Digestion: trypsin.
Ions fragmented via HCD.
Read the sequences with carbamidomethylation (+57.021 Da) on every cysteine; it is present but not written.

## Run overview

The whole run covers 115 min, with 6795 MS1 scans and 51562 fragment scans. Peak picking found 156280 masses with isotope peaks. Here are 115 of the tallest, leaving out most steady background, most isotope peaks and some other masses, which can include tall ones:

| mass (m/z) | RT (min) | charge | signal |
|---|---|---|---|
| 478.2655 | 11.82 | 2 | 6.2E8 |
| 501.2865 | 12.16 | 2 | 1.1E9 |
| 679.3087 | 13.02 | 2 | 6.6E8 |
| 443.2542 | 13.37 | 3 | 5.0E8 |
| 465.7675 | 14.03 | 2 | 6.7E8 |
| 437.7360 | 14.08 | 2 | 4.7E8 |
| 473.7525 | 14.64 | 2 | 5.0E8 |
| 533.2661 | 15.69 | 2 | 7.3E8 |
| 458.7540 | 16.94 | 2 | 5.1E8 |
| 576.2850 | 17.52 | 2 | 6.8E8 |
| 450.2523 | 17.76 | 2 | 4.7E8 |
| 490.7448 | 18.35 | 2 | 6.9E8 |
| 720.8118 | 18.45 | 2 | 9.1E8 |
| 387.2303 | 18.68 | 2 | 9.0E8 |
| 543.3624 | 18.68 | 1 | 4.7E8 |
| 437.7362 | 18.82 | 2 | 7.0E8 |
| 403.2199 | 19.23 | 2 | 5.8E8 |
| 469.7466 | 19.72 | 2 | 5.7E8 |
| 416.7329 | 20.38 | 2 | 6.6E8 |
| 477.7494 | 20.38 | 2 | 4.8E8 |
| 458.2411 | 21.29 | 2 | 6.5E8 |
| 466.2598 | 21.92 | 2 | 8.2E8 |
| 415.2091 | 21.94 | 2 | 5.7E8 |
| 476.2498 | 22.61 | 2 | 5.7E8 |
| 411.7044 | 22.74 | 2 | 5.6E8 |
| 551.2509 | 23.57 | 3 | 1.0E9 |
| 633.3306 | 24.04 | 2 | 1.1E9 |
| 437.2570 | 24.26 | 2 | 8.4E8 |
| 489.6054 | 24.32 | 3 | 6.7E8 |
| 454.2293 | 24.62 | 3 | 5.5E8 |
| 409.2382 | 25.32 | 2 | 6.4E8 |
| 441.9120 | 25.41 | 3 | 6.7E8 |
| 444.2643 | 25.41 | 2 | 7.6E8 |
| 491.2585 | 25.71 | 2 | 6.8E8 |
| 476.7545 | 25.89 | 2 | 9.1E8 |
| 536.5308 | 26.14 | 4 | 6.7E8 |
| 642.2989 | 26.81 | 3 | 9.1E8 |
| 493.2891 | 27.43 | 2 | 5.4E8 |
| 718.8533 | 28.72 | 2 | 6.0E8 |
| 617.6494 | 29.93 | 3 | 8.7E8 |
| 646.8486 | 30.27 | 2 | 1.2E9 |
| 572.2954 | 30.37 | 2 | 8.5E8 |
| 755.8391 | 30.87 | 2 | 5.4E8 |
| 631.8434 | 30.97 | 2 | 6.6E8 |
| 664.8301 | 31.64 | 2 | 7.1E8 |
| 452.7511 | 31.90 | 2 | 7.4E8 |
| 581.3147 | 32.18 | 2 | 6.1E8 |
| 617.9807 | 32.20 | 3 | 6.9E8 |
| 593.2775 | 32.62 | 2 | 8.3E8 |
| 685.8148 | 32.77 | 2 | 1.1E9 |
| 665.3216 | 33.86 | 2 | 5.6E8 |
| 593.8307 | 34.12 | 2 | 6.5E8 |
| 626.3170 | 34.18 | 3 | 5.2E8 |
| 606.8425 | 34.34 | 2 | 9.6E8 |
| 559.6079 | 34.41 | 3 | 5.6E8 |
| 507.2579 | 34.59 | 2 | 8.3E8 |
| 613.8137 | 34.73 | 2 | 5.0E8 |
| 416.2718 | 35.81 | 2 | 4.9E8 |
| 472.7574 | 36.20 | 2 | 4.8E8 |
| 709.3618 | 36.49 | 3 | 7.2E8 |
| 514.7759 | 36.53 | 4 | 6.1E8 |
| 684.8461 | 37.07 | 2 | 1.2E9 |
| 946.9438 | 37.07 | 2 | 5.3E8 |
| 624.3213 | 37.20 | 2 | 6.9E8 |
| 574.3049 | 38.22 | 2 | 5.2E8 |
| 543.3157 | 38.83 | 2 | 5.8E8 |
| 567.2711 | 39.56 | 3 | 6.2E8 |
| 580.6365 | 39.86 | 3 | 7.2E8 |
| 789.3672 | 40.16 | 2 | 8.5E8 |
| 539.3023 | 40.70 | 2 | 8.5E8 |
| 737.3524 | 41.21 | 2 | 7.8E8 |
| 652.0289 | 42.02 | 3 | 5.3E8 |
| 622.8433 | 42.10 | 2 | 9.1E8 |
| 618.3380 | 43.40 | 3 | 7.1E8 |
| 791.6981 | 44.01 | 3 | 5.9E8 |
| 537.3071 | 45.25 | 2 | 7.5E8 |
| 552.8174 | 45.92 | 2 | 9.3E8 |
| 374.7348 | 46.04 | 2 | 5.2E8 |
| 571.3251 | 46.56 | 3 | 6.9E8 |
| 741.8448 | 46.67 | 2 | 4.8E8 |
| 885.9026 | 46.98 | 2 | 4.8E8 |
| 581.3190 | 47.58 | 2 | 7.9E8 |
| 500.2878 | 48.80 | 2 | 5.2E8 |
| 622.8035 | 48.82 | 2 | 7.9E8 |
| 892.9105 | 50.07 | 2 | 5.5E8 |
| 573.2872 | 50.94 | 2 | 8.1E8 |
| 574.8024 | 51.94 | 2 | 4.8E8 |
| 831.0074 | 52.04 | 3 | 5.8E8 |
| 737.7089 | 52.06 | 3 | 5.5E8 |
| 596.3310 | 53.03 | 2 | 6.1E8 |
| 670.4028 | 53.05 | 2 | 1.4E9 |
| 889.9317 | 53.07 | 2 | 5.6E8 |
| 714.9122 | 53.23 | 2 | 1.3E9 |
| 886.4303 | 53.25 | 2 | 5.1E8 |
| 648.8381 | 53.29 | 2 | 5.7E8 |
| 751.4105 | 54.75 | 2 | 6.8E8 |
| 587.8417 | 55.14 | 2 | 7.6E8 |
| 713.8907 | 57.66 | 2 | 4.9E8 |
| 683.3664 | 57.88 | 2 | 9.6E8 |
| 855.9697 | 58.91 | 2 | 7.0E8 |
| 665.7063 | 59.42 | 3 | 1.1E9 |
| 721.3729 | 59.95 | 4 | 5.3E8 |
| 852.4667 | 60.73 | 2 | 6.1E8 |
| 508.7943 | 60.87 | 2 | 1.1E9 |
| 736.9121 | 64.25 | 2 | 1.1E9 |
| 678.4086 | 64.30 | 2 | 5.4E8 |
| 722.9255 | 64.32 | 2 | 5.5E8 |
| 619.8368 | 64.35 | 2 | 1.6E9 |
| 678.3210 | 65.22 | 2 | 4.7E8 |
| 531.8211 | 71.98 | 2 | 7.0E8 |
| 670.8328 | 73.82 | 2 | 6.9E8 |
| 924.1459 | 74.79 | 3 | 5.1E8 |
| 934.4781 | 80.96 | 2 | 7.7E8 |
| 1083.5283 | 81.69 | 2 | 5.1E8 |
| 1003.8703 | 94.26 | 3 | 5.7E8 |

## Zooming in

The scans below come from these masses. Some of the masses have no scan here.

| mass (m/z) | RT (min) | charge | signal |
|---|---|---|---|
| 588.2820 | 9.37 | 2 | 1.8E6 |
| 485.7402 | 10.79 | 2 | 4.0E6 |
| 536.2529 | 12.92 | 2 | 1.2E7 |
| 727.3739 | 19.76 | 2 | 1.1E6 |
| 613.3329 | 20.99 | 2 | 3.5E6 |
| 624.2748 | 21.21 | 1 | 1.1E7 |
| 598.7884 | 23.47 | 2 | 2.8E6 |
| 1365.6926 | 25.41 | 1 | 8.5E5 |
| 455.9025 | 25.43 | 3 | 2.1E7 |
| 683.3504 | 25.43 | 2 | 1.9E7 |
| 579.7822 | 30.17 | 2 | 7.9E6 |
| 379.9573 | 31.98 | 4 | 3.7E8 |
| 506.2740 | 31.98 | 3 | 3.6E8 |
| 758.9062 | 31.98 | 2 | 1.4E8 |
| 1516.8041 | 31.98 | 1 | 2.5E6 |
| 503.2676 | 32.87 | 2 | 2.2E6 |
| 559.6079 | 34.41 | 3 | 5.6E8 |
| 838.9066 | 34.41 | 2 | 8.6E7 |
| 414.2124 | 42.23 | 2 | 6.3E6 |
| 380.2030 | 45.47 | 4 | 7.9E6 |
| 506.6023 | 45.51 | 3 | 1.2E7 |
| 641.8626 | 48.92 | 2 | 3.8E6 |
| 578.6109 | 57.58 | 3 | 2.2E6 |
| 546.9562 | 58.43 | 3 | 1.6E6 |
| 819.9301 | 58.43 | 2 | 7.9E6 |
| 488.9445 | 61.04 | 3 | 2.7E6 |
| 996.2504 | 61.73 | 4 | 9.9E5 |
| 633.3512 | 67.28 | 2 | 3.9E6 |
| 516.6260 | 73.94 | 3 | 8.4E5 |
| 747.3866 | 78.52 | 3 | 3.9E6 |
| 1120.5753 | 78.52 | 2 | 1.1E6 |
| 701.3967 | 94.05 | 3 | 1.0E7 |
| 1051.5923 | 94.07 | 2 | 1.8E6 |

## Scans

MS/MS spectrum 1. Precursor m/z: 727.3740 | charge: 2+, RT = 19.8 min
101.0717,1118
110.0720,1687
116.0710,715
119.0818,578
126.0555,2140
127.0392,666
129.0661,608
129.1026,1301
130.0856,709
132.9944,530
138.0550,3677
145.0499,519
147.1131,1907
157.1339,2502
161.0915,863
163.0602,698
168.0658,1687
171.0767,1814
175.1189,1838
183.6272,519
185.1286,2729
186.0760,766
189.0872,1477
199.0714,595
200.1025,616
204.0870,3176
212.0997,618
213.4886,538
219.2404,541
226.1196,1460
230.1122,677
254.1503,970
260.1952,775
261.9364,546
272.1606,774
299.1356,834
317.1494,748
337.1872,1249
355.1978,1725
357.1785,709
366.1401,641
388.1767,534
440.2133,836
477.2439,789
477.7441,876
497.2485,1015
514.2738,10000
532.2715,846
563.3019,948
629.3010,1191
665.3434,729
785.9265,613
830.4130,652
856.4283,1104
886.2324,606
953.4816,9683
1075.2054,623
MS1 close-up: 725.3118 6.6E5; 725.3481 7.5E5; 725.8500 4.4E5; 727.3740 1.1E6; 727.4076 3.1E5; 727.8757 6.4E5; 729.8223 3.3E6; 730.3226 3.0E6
Call: ALSTQPQVDPQNR
Certainty: confident, 99%
What each peak is: 514.2738: y4, 953.4816: y8, 185.1286: b2, 157.1339: a2, 175.1189: y1, 171.0767: int ST-18, 355.1978: b4-18, 189.0872: int ST, 226.1196: int QP, 629.3010: y5, 101.0717: imm. Q, 856.4283: y7, 497.2485: y4-17, 254.1503: b3-18, 477.7441: y8(2+)+i, 161.0915: int ST-28, 532.2715: y9-18(2+), 440.2133: int PQVD, 477.2439: y8(2+), 272.1606: b3, 230.1122: int TQ

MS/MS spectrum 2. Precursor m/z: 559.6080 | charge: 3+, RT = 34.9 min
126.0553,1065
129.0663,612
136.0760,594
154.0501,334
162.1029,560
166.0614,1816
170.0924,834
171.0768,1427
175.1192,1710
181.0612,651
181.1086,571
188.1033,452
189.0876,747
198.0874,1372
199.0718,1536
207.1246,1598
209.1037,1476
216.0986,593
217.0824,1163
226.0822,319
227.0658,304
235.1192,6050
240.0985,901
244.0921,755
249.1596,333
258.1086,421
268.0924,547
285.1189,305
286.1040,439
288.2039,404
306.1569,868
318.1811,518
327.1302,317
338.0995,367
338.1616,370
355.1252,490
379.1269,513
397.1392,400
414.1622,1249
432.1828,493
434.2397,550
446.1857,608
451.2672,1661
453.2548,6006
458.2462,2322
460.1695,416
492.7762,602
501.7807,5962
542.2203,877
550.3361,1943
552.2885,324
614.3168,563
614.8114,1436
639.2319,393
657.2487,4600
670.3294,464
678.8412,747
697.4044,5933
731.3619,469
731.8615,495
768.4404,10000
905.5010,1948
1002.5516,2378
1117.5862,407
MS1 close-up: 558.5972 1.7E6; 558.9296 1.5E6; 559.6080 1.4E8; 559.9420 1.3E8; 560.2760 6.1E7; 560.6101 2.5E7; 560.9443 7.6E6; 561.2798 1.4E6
Call: QSSEQDPHAFVYIR
Certainty: confident, 99%
What each peak is: 768.4404: y6, 235.1192: int PH, 453.2548: y7(2+), 501.7807: y8(2+), 697.4044: y5, 657.2487: b6-18, 1002.5516: y8, 905.5010: y7, 550.3361: y4, 175.1192: y1, 451.2672: y3, 207.1246: int PH-28, 199.0718: b2-17, 209.1037: int HA, 614.8114: y10-17(2+), 198.0874: b2-18, 414.1622: b4-18, 217.0824: int SE, 240.0985: int EQ-18, 542.2203: b5-18, 306.1569: int PHA, 244.0921: int QD, 189.0876: int SE-28, 678.8412: y11-18(2+), 446.1857: b8-18(2+), 136.0760: imm. Y, 216.0986: b2, 181.1086: int HA-28, 614.3168: y10-18(2+), 434.2397: y3-17, 318.1811: int AFV, 731.8615: y12(2+)+i, 731.3619: y12(2+), 188.1033: a2, 286.1040: b3-17, 258.1086: int EQ, 460.1695: int SEQD, 1117.5862: y9, 288.2039: y2, 285.1189: b3-18

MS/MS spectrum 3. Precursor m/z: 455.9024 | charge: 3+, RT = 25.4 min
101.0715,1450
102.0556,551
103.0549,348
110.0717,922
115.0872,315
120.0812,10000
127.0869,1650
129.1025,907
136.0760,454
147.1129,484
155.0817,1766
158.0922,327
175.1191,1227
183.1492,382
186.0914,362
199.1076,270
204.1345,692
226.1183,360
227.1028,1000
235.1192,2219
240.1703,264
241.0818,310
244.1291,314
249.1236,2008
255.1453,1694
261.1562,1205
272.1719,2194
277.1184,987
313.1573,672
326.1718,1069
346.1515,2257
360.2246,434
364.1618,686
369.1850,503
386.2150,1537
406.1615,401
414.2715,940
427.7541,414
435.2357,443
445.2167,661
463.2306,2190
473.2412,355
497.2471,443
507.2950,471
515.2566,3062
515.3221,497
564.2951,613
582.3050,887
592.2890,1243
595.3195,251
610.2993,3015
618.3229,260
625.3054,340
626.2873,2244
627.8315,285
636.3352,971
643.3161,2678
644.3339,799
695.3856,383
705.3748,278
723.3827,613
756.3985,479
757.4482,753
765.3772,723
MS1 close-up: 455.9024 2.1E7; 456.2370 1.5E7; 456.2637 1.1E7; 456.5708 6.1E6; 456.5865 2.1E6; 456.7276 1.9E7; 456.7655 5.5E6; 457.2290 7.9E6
Call: HPEVFLQENPR
Certainty: confident, 99%
What each peak is: 120.0812: imm. F, 515.2566: y4, 610.2993: b5, 643.3161: y5, 346.1515: b3-18, 626.2873: y5-17, 235.1192: b2, 272.1719: y2, 463.2306: b4, 255.1453: y2-17, 386.2150: y3, 101.0715: imm. Q, 592.2890: b5-18, 175.1191: y1, 326.1718: int PEV, 227.1028: int PE, 110.0717: imm. H, 582.3050: a5, 364.1618: b3, 313.1573: y5-18(2+), 445.2167: b4-18, 723.3827: b6, 102.0556: imm. E, 369.1850: y3-17, 756.3985: y6, 435.2357: a4, 497.2471: y4-18, 695.3856: a6, 473.2412: int PEVF, 625.3054: y5-18, 158.0922: y1-17, 705.3748: b6-18, 199.1076: int PE-28
Likely interfering peptide: FEEFVNK (2+, m/z 456.73): 147.1129: y1, 261.1562: y2, 277.1184: b2, 360.2246: y3, 406.1615: b3, 507.2950: y4, 636.3352: y5, 765.3772: y6

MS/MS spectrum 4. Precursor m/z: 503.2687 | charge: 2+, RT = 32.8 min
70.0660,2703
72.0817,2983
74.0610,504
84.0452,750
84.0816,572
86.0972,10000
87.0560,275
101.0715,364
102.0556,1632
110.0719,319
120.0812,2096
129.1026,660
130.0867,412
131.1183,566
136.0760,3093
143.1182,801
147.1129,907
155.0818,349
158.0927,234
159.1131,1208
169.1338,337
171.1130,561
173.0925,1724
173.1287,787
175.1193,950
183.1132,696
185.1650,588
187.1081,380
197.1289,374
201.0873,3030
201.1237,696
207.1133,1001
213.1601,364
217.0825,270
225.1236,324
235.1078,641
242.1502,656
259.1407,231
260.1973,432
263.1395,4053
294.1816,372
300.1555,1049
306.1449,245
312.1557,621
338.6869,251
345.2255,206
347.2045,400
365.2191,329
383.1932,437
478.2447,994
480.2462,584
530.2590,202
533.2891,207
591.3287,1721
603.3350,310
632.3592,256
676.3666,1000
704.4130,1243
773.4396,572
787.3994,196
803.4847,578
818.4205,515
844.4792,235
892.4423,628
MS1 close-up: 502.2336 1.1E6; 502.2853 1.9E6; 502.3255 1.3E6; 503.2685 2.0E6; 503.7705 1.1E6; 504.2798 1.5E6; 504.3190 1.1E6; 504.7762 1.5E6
Call: ISEPVDAFK
Certainty: confident, 99%
What each peak is: 86.0972: imm. L/I, 72.0817: imm. V, 70.0660: imm. P, 120.0812: imm. F, 102.0556: imm. E, 676.3666: y6, 147.1129: y1, 173.1287: a2, 84.0452: imm. E-18, 201.1237: b2, 183.1132: b2-18, 129.1026: y1-18, 892.4423: y8, 312.1557: b3-18, 480.2462: y4, 84.0816: imm. K-17, 383.1932: int PVDA, 130.0867: y1-17, 197.1289: int PV, 294.1816: y2, 169.1338: int PV-28, 365.2191: y3, 217.0825: int SE, 338.6869: y6(2+), 530.2590: int PVDAF, 787.3994: y7-18

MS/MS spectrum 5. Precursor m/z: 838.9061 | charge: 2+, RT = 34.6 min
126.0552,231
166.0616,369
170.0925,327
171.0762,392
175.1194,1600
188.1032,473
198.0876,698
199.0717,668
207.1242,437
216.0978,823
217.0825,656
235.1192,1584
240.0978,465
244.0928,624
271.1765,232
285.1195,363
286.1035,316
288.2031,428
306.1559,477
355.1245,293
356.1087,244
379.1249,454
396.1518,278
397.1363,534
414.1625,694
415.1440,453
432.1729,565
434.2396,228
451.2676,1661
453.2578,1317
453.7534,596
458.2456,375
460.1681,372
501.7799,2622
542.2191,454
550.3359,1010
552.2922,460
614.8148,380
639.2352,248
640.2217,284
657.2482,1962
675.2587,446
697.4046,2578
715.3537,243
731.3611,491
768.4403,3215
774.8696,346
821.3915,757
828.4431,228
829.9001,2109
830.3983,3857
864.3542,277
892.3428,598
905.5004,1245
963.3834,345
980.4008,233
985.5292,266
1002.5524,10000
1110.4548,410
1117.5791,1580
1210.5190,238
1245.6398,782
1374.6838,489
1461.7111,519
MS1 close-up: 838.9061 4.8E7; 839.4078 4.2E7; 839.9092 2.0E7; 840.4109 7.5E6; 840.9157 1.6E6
Same neutral mass as scan 2, in a different charge state and at about the same time. Recurring here: that scan's y5, y6, y7, y7(2+), y8, y8(2+), y9 and y12(2+).
Call: QSSEQDPHAFVYIR
Certainty: confident, 99%
What each peak is: 1002.5524: y8, 830.3983: prec-17(2+), 768.4403: y6, 501.7799: y8(2+), 697.4046: y5, 829.9001: prec-18(2+), 657.2482: b6-18, 451.2676: y3, 175.1194: y1, 235.1192: int PH, 1117.5791: y9, 453.2578: y7(2+), 905.5004: y7, 550.3359: y4, 216.0978: b2, 1245.6398: y10, 198.0876: b2-18, 414.1625: b4-18, 199.0717: b2-17, 217.0825: int SE, 244.0928: int QD, 892.3428: b8-17, 432.1729: b4, 1461.7111: y12, 731.3611: y12(2+), 1374.6838: y11, 306.1559: int PHA, 188.1032: a2, 552.2922: int PHAFV, 542.2191: b5-18, 415.1440: b4-17, 675.2587: b6, 207.1242: int PH-28, 288.2031: y2, 1110.4548: b10-17, 614.8148: y10-17(2+), 460.1681: int SEQD, 285.1195: b3-18, 774.8696: y13(2+), 963.3834: b9-17, 286.1035: b3-17, 985.5292: y8-17, 715.3537: int PHAFVY, 980.4008: b9, 271.1765: y2-17, 434.2396: y3-17

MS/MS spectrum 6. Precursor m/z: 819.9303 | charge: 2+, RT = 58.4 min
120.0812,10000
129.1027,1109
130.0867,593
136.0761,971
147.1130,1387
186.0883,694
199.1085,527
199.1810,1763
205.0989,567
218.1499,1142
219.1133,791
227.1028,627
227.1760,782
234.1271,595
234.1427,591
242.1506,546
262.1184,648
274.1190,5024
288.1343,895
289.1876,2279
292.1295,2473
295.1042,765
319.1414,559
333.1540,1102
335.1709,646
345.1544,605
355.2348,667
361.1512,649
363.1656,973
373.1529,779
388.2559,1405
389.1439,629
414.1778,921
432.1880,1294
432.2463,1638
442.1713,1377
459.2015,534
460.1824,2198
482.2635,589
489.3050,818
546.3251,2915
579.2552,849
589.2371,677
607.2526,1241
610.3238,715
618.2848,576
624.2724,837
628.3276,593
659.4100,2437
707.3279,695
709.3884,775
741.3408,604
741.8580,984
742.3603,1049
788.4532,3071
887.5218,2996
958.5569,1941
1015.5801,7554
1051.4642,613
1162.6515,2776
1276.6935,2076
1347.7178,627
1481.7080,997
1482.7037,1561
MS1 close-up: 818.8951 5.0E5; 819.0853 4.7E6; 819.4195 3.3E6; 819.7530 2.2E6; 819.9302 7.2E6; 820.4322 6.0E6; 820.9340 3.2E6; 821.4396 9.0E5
Call: GSFANFGAVELGTVAAK
Certainty: confident, 99%
What each peak is: 120.0812: imm. F, 1015.5801: y11, 274.1190: b3-18, 788.4532: y8, 887.5218: y9, 546.3251: y6, 1162.6515: y12, 292.1295: b3, 659.4100: y7, 289.1876: y3, 460.1824: b5-17, 1276.6935: y13, 958.5569: y10, 388.2559: y4, 147.1130: y1, 607.2526: b6-17, 218.1499: y2, 129.1027: y1-18, 333.1540: int FAN, 363.1656: b4, 624.2724: b6, 489.3050: y5, 219.1133: int FA, 186.0883: int AN, 262.1184: int NF, 335.1709: a4, 1347.7178: y14, 345.1544: b4-18, 130.0867: y1-17, 205.0989: int FG, 319.1414: int NFG, 242.1506: int VAA, 459.2015: b5-18

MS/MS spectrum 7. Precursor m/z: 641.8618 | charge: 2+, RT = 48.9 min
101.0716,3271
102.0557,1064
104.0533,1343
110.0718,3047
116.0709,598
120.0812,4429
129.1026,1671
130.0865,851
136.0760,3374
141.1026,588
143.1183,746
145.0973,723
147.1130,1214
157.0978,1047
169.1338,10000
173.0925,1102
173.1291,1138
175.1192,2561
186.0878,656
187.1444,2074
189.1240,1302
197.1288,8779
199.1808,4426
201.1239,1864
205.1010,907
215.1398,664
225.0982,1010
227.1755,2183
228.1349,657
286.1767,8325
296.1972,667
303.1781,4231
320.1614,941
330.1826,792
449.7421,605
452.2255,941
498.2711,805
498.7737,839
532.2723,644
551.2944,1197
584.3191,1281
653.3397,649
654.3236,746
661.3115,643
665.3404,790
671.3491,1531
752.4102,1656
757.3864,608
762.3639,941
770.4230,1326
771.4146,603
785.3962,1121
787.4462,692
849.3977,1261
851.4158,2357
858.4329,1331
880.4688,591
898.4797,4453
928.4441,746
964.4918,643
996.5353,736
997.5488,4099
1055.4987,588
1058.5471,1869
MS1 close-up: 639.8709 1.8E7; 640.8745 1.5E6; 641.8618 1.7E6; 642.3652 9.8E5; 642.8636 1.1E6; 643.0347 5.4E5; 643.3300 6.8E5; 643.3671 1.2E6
Call: ISFVHSVQVPVA
Certainty: confident, 99%
What each peak is: 286.1767: y3, 898.4797: b8, 120.0812: imm. F, 997.5488: b9, 101.0716: imm. Q, 110.0718: imm. H, 201.1239: b2, 752.4102: b7-18, 671.3491: b6, 770.4230: b7, 189.1240: y2, 584.3191: b5, 173.1291: a2, 452.2255: int HSVQ, 330.1826: b3-18, 296.1972: int VPV, 653.3397: b6-18, 449.7421: b8(2+), 880.4688: b8-18

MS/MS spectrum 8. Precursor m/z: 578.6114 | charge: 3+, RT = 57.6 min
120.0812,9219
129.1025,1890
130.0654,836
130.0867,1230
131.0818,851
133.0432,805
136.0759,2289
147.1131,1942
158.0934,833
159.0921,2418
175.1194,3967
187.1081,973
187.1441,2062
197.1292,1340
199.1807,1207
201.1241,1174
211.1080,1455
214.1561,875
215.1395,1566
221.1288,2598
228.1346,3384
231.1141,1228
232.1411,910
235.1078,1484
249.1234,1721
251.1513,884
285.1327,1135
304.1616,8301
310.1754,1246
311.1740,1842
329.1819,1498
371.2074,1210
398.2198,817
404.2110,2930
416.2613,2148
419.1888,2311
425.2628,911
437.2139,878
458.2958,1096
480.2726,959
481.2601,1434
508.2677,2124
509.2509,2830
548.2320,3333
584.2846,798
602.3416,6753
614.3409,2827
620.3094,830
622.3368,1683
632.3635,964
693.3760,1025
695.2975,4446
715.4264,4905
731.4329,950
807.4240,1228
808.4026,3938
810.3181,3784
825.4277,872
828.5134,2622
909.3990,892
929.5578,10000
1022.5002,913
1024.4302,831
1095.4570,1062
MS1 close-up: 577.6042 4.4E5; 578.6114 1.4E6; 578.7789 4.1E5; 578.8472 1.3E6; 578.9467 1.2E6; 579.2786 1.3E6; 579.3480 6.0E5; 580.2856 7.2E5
Call: QLFHLADVDFEDER
Certainty: confident, 99%
What each peak is: 120.0812: imm. F, 304.1616: y2, 695.2975: y5, 175.1194: y1, 808.4026: b7-17, 810.3181: y6, 548.2320: y4, 404.2110: b7-18(2+), 509.2509: b4-17, 419.1888: y3, 508.2677: b4-18, 311.1740: b5-18(2+), 622.3368: b5-17, 807.4240: b7-18, 371.2074: b3-18, 285.1327: int FH, 1095.4570: y9, 693.3760: b6-17, 1022.5002: b9-17, 909.3990: y7, 251.1513: int HL, 437.2139: int HLAD, 214.1561: a2, 825.4277: b7, 158.0934: y1-17, 1024.4302: y8, 398.2198: int LFH
Likely interfering peptide: VQTLIWAIGR (2+, m/z 578.85): 228.1346: b2, 232.1411: y2, 329.1819: b3, 416.2613: y4, 602.3416: y5, 715.4264: y6, 828.5134: y7, 929.5578: y8

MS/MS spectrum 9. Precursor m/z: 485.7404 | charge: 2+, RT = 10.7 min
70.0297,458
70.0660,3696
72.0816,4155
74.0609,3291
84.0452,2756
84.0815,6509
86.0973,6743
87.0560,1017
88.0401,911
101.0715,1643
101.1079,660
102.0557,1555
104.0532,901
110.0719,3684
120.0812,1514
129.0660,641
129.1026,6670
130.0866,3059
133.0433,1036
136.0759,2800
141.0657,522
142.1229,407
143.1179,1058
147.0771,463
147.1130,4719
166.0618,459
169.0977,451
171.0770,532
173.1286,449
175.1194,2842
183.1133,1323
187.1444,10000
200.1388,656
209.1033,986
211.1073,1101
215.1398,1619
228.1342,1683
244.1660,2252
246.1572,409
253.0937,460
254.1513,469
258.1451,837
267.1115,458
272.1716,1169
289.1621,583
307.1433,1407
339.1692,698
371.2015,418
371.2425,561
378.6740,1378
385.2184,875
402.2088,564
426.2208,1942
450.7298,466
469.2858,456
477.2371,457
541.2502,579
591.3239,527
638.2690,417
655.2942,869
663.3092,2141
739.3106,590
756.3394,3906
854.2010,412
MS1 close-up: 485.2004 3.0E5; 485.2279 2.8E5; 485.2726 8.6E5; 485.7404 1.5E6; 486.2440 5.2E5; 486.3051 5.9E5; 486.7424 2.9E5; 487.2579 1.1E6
Call: TITNDHNR
Certainty: confident, 99%
What each peak is: 187.1444: a2, 86.0973: imm. L/I, 756.3394: y6, 110.0719: imm. H, 74.0609: a1, 175.1194: y1, 426.2208: y3, 215.1398: b2, 378.6740: y6(2+), 87.0560: imm. N, 88.0401: imm. D, 655.2942: y5, 739.3106: y6-17, 289.1621: y2, 541.2502: y4, 638.2690: y5-17

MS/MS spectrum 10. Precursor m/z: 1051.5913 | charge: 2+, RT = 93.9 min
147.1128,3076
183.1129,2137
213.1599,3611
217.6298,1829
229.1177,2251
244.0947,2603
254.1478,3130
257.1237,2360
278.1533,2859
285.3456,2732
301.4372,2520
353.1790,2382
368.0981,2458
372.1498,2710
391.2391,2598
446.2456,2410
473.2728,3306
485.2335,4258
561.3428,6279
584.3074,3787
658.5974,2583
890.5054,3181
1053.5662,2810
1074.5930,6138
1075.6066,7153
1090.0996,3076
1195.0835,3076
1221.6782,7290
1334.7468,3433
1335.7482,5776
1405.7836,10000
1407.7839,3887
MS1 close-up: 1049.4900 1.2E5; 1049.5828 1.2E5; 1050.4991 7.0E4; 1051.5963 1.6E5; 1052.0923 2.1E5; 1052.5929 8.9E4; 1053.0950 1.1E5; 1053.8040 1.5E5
Call: VLDQQIALFGQTVQGLLMK
Certainty: confident, 99%
What each peak is: 1405.7836: y13, 1221.6782: y11, 561.3428: y5, 1074.5930: y10, 485.2335: int LDQQ, 584.3074: b5, 213.1599: b2, 1334.7468: y12, 147.1128: y1, 278.1533: y2, 372.1498: int DQQ, 244.0947: int DQ, 391.2391: y3, 257.1237: int QQ, 229.1177: int LD

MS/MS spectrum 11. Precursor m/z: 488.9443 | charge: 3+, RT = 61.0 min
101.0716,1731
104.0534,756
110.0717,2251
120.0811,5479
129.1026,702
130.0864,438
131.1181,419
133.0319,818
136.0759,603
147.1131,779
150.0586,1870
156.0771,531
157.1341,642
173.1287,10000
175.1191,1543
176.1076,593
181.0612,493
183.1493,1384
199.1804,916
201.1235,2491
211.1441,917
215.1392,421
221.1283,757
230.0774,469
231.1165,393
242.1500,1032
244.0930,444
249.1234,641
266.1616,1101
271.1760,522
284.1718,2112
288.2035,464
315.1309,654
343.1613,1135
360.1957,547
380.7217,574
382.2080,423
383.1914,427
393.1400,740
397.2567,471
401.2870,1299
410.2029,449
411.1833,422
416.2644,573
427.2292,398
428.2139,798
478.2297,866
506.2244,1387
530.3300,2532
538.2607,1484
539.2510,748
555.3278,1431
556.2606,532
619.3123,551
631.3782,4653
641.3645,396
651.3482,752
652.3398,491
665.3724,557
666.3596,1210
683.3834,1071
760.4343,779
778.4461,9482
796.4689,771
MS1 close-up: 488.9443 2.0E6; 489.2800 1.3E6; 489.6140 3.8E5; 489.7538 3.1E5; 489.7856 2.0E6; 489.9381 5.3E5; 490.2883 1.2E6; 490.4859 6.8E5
Call: QDALQLLQSAIHK
Certainty: confident, 99%
What each peak is: 110.0717: imm. H, 284.1718: y2, 101.0716: a1, 538.2607: b5-18, 555.3278: y5, 666.3596: y6-17, 266.1616: y2-18, 683.3834: y6, 428.2139: b4, 147.1131: y1, 796.4689: y7, 651.3482: b6-18, 539.2510: b5-17, 129.1026: y1-18, 315.1309: b3, 665.3724: y6-18, 397.2567: y3, 410.2029: b4-18, 244.0930: b2, 130.0864: y1-17

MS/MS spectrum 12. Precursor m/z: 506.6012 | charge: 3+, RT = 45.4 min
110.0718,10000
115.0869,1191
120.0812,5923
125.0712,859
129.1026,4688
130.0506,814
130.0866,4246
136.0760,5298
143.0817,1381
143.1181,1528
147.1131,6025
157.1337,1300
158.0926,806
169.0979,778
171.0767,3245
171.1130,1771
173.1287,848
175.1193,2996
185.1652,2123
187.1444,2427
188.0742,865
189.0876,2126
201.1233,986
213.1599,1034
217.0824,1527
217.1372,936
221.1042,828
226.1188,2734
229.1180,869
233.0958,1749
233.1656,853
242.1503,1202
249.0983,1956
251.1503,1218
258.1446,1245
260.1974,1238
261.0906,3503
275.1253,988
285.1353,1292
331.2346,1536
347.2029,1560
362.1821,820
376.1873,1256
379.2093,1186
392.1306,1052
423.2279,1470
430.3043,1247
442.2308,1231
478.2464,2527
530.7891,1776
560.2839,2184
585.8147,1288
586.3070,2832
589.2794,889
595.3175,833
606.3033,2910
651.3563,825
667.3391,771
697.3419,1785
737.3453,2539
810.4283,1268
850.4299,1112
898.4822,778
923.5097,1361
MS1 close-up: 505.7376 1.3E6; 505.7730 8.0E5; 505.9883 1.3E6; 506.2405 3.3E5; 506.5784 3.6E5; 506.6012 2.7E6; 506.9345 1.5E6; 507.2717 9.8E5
Call: N[Deamidated]TIQHLIHHFEK
Certainty: probable, 95%
What each peak is: 110.0718: imm. H, 147.1131: y1, 120.0812: imm. F, 129.1026: y1-18, 130.0866: y1-17, 586.3070: y9-17(2+), 560.2839: y4, 189.0876: a2, 697.3419: y5, 530.7891: y8(2+), 217.0824: b2, 423.2279: y3, 923.5097: y7, 585.8147: y9-18(2+), 810.4283: y6, 258.1446: y2-18, 379.2093: int IQH, 651.3563: y10(2+)

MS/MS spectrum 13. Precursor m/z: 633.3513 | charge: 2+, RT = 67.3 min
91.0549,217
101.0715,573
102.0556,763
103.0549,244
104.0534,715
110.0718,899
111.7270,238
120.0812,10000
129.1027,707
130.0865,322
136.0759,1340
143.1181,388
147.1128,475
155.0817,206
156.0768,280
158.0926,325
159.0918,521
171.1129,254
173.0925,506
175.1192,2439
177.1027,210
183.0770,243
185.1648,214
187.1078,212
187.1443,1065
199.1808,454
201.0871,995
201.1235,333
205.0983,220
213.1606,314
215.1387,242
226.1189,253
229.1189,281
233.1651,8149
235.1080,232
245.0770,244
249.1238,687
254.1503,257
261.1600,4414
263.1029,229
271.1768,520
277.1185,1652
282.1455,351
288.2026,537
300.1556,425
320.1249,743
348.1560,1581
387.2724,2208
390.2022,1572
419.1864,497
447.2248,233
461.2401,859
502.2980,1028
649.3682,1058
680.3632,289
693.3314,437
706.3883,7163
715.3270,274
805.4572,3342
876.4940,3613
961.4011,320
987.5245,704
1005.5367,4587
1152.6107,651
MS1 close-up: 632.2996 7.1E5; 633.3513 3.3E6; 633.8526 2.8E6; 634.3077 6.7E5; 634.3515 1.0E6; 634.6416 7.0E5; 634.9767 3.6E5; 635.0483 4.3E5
Call: LFEAVGFDVLR
Certainty: confident, 99%
What each peak is: 120.0812: imm. F, 233.1651: a2, 706.3883: y6, 1005.5367: y9, 261.1600: b2, 876.4940: y8, 805.4572: y7, 175.1192: y1, 387.2724: y3, 277.1185: int FE, 348.1560: int FEA, 390.2022: b3, 649.3682: y5, 502.2980: y4, 201.0871: int EA, 461.2401: b4, 102.0556: imm. E, 320.1249: int GFD, 987.5245: y9-18, 249.1238: int FE-28, 1152.6107: y10, 288.2026: y2, 271.1768: y2-17, 173.0925: int EA-28, 300.1556: int EAV, 143.1181: int AV-28, 282.1455: int EAV-18, 158.0926: y1-17, 213.1606: int VL, 171.1129: int AV, 183.0770: int EA-18, 447.2248: int FEAV, 235.1080: int FD-28, 263.1029: int FD, 205.0983: int GF, 185.1648: int VL-28, 177.1027: int GF-28

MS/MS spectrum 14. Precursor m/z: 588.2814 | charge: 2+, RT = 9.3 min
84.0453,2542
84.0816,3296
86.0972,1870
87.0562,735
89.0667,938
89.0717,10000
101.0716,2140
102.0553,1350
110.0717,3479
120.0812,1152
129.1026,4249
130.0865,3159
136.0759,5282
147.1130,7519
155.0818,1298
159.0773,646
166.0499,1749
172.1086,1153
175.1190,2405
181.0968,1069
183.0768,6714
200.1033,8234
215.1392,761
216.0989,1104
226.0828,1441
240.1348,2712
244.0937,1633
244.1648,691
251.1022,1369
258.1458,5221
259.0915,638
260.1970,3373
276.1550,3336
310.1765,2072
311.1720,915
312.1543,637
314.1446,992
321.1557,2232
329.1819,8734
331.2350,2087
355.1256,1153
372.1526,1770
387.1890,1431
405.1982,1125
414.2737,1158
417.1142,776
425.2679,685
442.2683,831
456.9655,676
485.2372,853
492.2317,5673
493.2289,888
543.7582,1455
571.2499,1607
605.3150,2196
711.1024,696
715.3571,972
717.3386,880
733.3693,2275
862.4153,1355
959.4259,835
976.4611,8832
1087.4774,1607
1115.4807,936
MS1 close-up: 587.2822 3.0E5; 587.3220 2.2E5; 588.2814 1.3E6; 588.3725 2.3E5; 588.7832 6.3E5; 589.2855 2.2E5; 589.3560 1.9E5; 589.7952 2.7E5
Call: AQNEQLSEEK
Certainty: confident, 99%
What each peak is: 976.4611: y8, 329.1819: int QLS, 200.1033: b2, 147.1130: y1, 183.0768: b2-17, 492.2317: y4, 258.1458: y2-18, 129.1026: y1-18, 276.1550: y2, 84.0816: imm. K-17, 130.0865: y1-17, 84.0453: imm. E-18, 733.3693: y6, 605.3150: y5, 101.0716: imm. Q, 86.0972: imm. L/I, 372.1526: int QNE, 244.0937: int NE, 571.2499: b5, 543.7582: y9-18(2+), 226.0828: int NE-18, 387.1890: y3-18, 862.4153: y7, 102.0553: imm. E, 172.1086: a2, 405.1982: y3, 216.0989: int NE-28, 314.1446: b3, 715.3571: y6-18, 311.1720: int QLS-18, 485.2372: int NEQL, 959.4259: y8-17, 87.0562: imm. N, 259.0915: int EE

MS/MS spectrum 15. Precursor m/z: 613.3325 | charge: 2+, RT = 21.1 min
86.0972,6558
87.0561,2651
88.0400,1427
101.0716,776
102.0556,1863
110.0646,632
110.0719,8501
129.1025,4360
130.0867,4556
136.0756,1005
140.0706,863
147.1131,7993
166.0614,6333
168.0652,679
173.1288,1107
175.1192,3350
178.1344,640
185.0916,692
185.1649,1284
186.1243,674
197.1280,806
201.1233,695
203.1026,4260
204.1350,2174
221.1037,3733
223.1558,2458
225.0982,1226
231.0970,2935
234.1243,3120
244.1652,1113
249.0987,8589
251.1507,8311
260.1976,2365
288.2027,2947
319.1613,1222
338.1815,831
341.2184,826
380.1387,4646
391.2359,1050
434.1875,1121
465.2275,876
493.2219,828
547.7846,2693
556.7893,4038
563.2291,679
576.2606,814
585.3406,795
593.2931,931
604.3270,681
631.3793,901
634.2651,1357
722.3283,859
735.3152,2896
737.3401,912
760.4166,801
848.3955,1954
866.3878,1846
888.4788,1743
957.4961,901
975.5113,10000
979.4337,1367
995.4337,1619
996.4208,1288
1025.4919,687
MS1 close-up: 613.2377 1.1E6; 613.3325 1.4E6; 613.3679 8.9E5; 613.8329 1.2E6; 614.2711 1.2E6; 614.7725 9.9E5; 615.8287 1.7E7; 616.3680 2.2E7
Call: IHSQEITELR
Certainty: confident, 99%
What each peak is: 975.5113: y8, 110.0719: imm. H, 251.1507: b2, 86.0972: imm. L/I, 556.7893: y9(2+), 175.1192: y1, 288.2027: y2, 547.7846: y9-18(2+), 223.1558: a2, 102.0556: imm. E, 888.4788: y7, 631.3793: y5, 957.4961: y8-18, 338.1815: b3, 760.4166: y6, 101.0716: imm. Q, 604.3270: prec-18(2+)

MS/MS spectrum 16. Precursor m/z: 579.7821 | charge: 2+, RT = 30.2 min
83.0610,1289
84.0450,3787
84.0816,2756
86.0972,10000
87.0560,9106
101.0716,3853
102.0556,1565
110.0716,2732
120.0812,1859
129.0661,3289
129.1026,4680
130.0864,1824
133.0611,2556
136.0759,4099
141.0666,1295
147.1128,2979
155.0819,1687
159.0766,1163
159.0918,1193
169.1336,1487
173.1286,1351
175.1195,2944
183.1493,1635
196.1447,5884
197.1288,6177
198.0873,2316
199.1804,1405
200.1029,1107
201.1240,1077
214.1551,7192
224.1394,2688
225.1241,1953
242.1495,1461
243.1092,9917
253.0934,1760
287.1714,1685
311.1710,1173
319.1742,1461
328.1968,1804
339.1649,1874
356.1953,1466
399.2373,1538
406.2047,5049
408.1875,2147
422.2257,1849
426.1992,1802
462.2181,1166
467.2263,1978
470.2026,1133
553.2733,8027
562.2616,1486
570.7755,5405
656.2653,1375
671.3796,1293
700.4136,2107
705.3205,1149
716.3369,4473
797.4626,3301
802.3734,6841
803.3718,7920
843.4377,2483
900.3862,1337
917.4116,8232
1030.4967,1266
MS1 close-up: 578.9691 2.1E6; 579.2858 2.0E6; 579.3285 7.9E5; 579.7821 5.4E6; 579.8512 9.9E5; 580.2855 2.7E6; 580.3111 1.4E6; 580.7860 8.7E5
Call: QLNSYFSGSR
Certainty: confident, 99%
What each peak is: 86.0972: imm. L/I, 87.0560: imm. N, 917.4116: y8, 553.2733: y5, 803.3718: y7, 214.1551: a2, 570.7755: prec-18(2+), 406.2047: y4, 716.3369: y6, 136.0759: imm. Y, 101.0716: a1, 84.0450: imm. Q-17, 175.1195: y1, 224.1394: b2-18, 225.1241: b2-17, 339.1649: b3-17, 120.0812: imm. F, 328.1968: a3, 426.1992: b4-17, 356.1953: b3, 242.1495: b2, 319.1742: y3, 900.3862: y8-17, 1030.4967: y9

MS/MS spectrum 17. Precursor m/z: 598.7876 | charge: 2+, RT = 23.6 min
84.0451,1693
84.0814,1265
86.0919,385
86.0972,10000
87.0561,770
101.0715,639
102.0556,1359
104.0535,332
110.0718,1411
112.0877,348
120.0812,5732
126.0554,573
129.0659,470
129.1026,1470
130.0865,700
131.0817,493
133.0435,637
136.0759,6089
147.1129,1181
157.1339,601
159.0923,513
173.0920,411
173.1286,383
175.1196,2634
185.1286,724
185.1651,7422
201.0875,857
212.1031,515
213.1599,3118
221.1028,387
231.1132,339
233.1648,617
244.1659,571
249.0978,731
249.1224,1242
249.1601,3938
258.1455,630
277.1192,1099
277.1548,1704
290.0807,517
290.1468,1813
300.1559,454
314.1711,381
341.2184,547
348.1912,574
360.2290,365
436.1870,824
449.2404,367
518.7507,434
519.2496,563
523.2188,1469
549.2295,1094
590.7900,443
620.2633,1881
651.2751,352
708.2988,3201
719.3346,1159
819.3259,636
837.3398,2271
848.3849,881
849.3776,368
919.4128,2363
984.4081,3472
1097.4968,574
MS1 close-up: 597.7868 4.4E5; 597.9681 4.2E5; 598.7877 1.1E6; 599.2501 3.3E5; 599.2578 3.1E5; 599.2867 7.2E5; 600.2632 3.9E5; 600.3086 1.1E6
Call: VLFEGQSCEK
Certainty: confident, 99%
What each peak is: 86.0972: imm. L/I, 185.1651: a2, 120.0812: imm. F, 984.4081: y8, 708.2988: y6, 213.1599: b2, 837.3398: y7, 84.0451: imm. E-18, 129.1026: y1-18, 523.2188: y4, 102.0556: imm. E, 84.0814: imm. K-17, 249.1224: int FE-28, 147.1129: y1, 277.1192: int FE, 436.1870: y3, 130.0865: y1-17, 101.0715: imm. Q, 133.0435: imm. C(cam), 819.3259: y7-18, 258.1455: y2-18, 1097.4968: y9, 290.0807: int CE, 360.2290: b3, 651.2751: y5
Likely interfering peptide: YLAEVASGDDR (2+, m/z 598.28): 175.1196: y1, 277.1548: b2, 290.1468: y2, 348.1912: b3, 549.2295: y5, 620.2633: y6, 719.3346: y7, 919.4128: y9

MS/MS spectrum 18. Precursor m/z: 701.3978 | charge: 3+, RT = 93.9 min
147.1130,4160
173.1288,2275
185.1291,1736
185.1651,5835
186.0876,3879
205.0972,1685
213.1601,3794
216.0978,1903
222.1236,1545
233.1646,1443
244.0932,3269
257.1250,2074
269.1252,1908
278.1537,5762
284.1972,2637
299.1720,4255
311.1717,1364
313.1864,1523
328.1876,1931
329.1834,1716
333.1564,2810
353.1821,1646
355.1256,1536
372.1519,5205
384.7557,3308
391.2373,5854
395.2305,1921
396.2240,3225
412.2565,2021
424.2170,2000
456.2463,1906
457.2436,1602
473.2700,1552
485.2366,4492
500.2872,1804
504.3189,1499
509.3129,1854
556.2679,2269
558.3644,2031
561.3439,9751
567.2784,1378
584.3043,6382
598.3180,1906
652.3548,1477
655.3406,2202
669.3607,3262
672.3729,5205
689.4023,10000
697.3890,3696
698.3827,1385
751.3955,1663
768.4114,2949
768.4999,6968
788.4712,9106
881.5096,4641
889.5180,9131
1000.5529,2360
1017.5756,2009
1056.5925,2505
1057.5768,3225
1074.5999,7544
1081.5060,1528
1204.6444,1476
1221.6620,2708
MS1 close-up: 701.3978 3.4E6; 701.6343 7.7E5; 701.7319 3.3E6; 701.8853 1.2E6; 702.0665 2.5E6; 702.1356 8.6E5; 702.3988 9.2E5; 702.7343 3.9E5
The same neutral mass as scan 10, in a different charge state and at about the same time. Recurring here: scan 10's b2, b5, y1, y2, y3, y5, y10 and y11.
Call: VLDQQIALFGQTVQGLLMK
Certainty: confident, 99%
What each peak is: 689.4023: y6, 561.3439: y5, 889.5180: y8, 788.4712: y7, 1074.5999: y10, 584.3043: b5, 391.2373: y3, 185.1651: a2, 278.1537: y2, 372.1519: int DQQ, 672.3729: y6-17, 881.5096: b8, 485.2366: int LDQQ, 299.1720: int QGL, 147.1130: y1, 186.0876: int GQ, 213.1601: b2, 697.3890: b6, 244.0932: int DQ, 1057.5768: y10-17, 333.1564: int FGQ, 1221.6620: y11, 284.1972: int GLL, 1056.5925: y10-18, 1000.5529: y9-17, 257.1250: int QQ, 412.2565: int QGLL, 1017.5756: y9, 328.1876: b3, 456.2463: b4, 216.0978: int DQ-28, 500.2872: y9-18(2+), 185.1291: int IA, 329.1834: int QTV, 205.0972: int FG, 751.3955: b7-17, 457.2436: int QTVQ, 313.1864: int QIA, 504.3189: y4, 1204.6444: y11-17, 567.2784: b5-17, 311.1717: int QTV-18

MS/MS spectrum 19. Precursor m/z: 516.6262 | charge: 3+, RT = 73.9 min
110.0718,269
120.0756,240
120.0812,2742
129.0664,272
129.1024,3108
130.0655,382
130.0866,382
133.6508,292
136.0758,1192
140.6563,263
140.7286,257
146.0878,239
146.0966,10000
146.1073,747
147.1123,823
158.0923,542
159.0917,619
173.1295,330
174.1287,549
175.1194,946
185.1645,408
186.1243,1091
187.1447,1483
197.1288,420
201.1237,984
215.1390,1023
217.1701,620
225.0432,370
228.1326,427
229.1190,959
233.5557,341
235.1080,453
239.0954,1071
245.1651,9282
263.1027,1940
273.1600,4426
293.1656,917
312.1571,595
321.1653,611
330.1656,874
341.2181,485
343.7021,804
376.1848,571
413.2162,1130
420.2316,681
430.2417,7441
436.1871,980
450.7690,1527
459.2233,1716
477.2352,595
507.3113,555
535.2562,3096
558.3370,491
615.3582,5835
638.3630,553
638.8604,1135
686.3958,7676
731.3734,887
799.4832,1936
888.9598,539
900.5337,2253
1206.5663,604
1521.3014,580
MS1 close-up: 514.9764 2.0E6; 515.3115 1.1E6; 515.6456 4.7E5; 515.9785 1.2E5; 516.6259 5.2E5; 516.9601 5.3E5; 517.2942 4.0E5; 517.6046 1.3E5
Call: [Delta:H(2)C(2)]-VFFDITIAGKPTGR
Certainty: probable, 85%
Other candidates: anything else [unlikely, 15%]
What each peak is: 245.1651: a2, 686.3958: y7, 430.2417: y4, 615.3582: y6, 273.1600: b2, 535.2562: b4, 120.0812: imm. F, 900.5337: y9, 263.1027: int FD, 799.4832: y8, 450.7690: y9(2+), 187.1447: int IT-28, 413.2162: y4-17, 186.1243: int GK, 215.1390: int IT, 201.1237: int DI-28, 229.1190: int DI, 175.1194: y1, 731.3734: b6-18, 330.1656: int DIT, 343.7021: y7(2+), 420.2316: b3, 312.1571: int DIT-18, 477.2352: int FDIT, 376.1848: int FDI, 507.3113: y10(2+), 638.3630: y12(2+), 158.0923: y1-17, 558.3370: y5, 235.1080: int FD-28, 197.1288: int IT-18, 129.0664: int AG

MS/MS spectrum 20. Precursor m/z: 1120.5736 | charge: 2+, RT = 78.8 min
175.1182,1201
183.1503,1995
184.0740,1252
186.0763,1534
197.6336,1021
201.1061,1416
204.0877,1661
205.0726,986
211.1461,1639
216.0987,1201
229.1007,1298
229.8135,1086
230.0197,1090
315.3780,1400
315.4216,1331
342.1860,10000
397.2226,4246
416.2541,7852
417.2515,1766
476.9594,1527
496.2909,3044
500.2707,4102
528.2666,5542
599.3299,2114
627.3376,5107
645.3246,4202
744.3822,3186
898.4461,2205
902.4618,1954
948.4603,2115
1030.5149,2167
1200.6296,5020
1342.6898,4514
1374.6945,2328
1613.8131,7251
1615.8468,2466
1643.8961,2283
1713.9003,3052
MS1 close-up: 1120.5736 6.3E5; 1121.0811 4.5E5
Call: MPIWVGDVAAGIQSAVNDPTAK
Certainty: confident, 99%
What each peak is: 342.1860: b3, 416.2541: y4, 1613.8131: y17, 528.2666: b4, 627.3376: b5, 1200.6296: y12, 1342.6898: y14, 397.2226: int PIW, 645.3246: y6, 500.2707: a4, 744.3822: y7, 496.2909: int PIWV, 898.4461: b8, 1030.5149: y10, 183.1503: int PI-28, 902.4618: y9, 211.1461: int PI, 201.1061: a2, 229.1007: b2, 216.0987: int QS

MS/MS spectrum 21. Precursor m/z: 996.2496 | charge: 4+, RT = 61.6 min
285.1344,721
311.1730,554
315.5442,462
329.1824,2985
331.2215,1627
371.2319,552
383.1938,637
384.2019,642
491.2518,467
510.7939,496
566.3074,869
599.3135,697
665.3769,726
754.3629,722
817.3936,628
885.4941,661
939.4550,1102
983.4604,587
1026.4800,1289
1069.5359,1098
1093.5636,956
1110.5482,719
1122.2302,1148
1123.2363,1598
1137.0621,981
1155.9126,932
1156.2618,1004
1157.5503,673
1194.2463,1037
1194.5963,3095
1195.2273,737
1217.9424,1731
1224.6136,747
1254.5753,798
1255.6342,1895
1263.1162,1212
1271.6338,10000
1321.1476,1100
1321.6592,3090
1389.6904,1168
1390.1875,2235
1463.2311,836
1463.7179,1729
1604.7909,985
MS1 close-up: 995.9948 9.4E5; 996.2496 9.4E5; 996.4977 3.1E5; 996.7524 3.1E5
Call: SQLADTSAPAIFHVPTAPADIVTEGEGSTVGQGSEIDRR as its M+2 isotope
Certainty: probable, 90%
What each peak is: 1271.6338: y25(2+), 1321.6592: b13-18, 329.1824: b3, 1390.1875: y27(2+)+i, 1255.6342: y37(3+), 1217.9424: y36(3+), 331.2215: y2, 1263.1162: y25-17(2+), 1389.6904: y27(2+), 1122.2302: y33(3+), 1321.1476: y26(2+), 1069.5359: y31(3+), 1194.2463: y35(3+), 1137.0621: y22(2+), 1093.5636: b22-17(2+), 1155.9126: y34(3+), 566.3074: int PAIFH, 1463.2311: y28(2+), 665.3769: int PAIFHV, 285.1344: int FH, 384.2019: int FHV, 383.1938: b4-17, 311.1730: b3-18

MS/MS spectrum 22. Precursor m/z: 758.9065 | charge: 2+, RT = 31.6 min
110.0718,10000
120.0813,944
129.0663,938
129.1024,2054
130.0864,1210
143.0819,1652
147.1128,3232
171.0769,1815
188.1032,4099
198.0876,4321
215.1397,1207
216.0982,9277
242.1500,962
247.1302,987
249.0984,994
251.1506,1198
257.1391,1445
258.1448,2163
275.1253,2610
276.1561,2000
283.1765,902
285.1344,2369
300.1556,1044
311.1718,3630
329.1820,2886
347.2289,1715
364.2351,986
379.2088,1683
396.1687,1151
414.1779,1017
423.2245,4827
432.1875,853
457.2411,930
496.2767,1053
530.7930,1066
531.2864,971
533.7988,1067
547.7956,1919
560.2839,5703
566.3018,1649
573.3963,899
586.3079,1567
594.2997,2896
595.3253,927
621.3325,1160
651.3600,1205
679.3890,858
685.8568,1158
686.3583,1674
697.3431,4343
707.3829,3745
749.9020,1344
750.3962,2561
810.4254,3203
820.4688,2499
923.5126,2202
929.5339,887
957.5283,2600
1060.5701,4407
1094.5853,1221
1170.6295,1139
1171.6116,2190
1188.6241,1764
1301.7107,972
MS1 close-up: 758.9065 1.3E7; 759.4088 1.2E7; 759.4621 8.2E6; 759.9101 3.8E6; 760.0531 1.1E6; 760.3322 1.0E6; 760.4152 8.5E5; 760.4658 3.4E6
Relative to scan 12, the neutral mass is about 0.98 Da lighter. Recurring here: that scan's y1, y3, y4, y5, y6, y7, y8(2+) and y10(2+). Moved by the same mass: scan 12's b2 to 216.0982.
Call: NTIQHLIHHFEK
Certainty: confident, 99%
What each peak is: 110.0718: imm. H, 216.0982: b2, 560.2839: y4, 423.2245: y3, 1060.5701: y8, 697.3431: y5, 198.0876: b2-18, 188.1032: a2, 707.3829: b6, 311.1718: b3-18, 147.1128: y1, 810.4254: y6, 594.2997: b5, 329.1820: b3, 275.1253: int HH, 957.5283: b8, 750.3962: prec-17(2+), 820.4688: b7, 285.1344: int HF, 923.5126: y7, 1171.6116: y9-17, 258.1448: y2-18, 129.1024: y1-18, 276.1561: y2, 547.7956: b9(2+), 1188.6241: y9, 379.2088: int IQH, 686.3583: b11(2+)+i, 566.3018: a5, 586.3079: y9-17(2+), 257.1391: int HF-28, 749.9020: prec-18(2+), 1094.5853: b9, 130.0864: y1-17, 215.1397: int TI, 651.3600: y10(2+), 251.1506: int HL, 621.3325: b10(2+), 685.8568: b11(2+), 396.1687: int HFE-18, 530.7930: y8(2+), 414.1779: int HFE, 247.1302: int HH-28, 364.2351: int HLI, 1301.7107: y10, 242.1500: int IQ, 120.0813: imm. F, 457.2411: b4, 929.5339: a8, 679.3890: a6

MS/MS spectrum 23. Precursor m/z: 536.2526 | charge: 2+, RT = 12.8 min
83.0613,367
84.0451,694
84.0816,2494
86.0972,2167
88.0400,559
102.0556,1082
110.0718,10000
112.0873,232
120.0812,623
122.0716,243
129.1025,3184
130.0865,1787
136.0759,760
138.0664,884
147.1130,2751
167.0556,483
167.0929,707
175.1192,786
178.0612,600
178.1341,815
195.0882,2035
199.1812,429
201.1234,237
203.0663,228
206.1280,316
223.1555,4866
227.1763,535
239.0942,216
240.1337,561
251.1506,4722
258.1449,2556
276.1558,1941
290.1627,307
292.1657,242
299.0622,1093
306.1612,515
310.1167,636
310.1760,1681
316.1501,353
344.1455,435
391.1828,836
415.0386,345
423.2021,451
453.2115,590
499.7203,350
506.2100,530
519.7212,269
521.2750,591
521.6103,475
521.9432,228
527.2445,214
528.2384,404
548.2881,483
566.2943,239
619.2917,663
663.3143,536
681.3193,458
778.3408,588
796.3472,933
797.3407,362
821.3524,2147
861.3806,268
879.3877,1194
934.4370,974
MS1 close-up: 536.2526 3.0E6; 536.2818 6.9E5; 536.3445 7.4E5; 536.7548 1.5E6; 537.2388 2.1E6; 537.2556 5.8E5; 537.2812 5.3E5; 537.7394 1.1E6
Call: HLSDLDDEK
Certainty: confident, 99%
What each peak is: 110.0718: imm. H, 223.1555: a2, 251.1506: b2, 129.1025: y1-18, 147.1130: y1, 258.1449: y2-18, 84.0816: imm. K-17, 86.0972: imm. L/I, 821.3524: y7, 276.1558: y2, 130.0865: y1-17, 102.0556: imm. E, 934.4370: y8, 796.3472: b7, 391.1828: y3, 84.0451: imm. E-18, 619.2917: y5, 453.2115: b4, 778.3408: b7-18, 88.0400: imm. D, 663.3143: b6-18, 506.2100: y4, 548.2881: b5-18, 681.3193: b6, 344.1455: int DLD, 316.1501: int LSD, 566.2943: b5, 201.1234: int LS, 203.0663: int SD, 527.2445: prec-18(2+)

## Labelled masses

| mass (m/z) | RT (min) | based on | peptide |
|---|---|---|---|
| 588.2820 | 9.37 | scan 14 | AQNEQLSEEK |
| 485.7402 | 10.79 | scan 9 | TITNDHNR |
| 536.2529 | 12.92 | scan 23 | HLSDLDDEK |
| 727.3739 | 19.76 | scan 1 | ALSTQPQVDPQNR |
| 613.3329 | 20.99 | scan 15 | IHSQEITELR |
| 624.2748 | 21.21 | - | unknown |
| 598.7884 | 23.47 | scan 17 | VLFEGQSCEK |
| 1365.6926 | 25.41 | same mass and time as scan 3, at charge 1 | HPEVFLQENPR |
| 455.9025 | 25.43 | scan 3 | HPEVFLQENPR |
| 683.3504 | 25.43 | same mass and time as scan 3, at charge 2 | HPEVFLQENPR |
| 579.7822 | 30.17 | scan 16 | QLNSYFSGSR |
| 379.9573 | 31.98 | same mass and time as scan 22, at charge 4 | NTIQHLIHHFEK |
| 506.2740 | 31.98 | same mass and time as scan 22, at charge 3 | NTIQHLIHHFEK |
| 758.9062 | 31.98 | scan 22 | NTIQHLIHHFEK |
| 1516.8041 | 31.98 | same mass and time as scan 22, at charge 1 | NTIQHLIHHFEK |
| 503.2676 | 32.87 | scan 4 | ISEPVDAFK |
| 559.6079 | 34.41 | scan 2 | QSSEQDPHAFVYIR |
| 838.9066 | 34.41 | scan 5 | QSSEQDPHAFVYIR |
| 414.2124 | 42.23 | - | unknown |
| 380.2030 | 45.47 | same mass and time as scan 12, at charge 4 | N[Deamidated]TIQHLIHHFEK |
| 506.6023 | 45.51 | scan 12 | N[Deamidated]TIQHLIHHFEK |
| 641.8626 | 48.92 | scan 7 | ISFVHSVQVPVA |
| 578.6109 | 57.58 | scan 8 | QLFHLADVDFEDER |
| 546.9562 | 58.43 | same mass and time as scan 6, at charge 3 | GSFANFGAVELGTVAAK |
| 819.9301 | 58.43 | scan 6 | GSFANFGAVELGTVAAK |
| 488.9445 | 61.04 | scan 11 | QDALQLLQSAIHK |
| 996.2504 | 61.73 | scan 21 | SQLADTSAPAIFHVPTAPADIVTEGEGSTVGQGSEIDRR as its M+2 isotope |
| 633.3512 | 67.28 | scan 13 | LFEAVGFDVLR |
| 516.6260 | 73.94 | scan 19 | [Delta:H(2)C(2)]-VFFDITIAGKPTGR |
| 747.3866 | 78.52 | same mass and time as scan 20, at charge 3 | MPIWVGDVAAGIQSAVNDPTAK |
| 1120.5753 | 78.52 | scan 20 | MPIWVGDVAAGIQSAVNDPTAK |
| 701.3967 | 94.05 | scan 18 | VLDQQIALFGQTVQGLLMK |
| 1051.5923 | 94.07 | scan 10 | VLDQQIALFGQTVQGLLMK |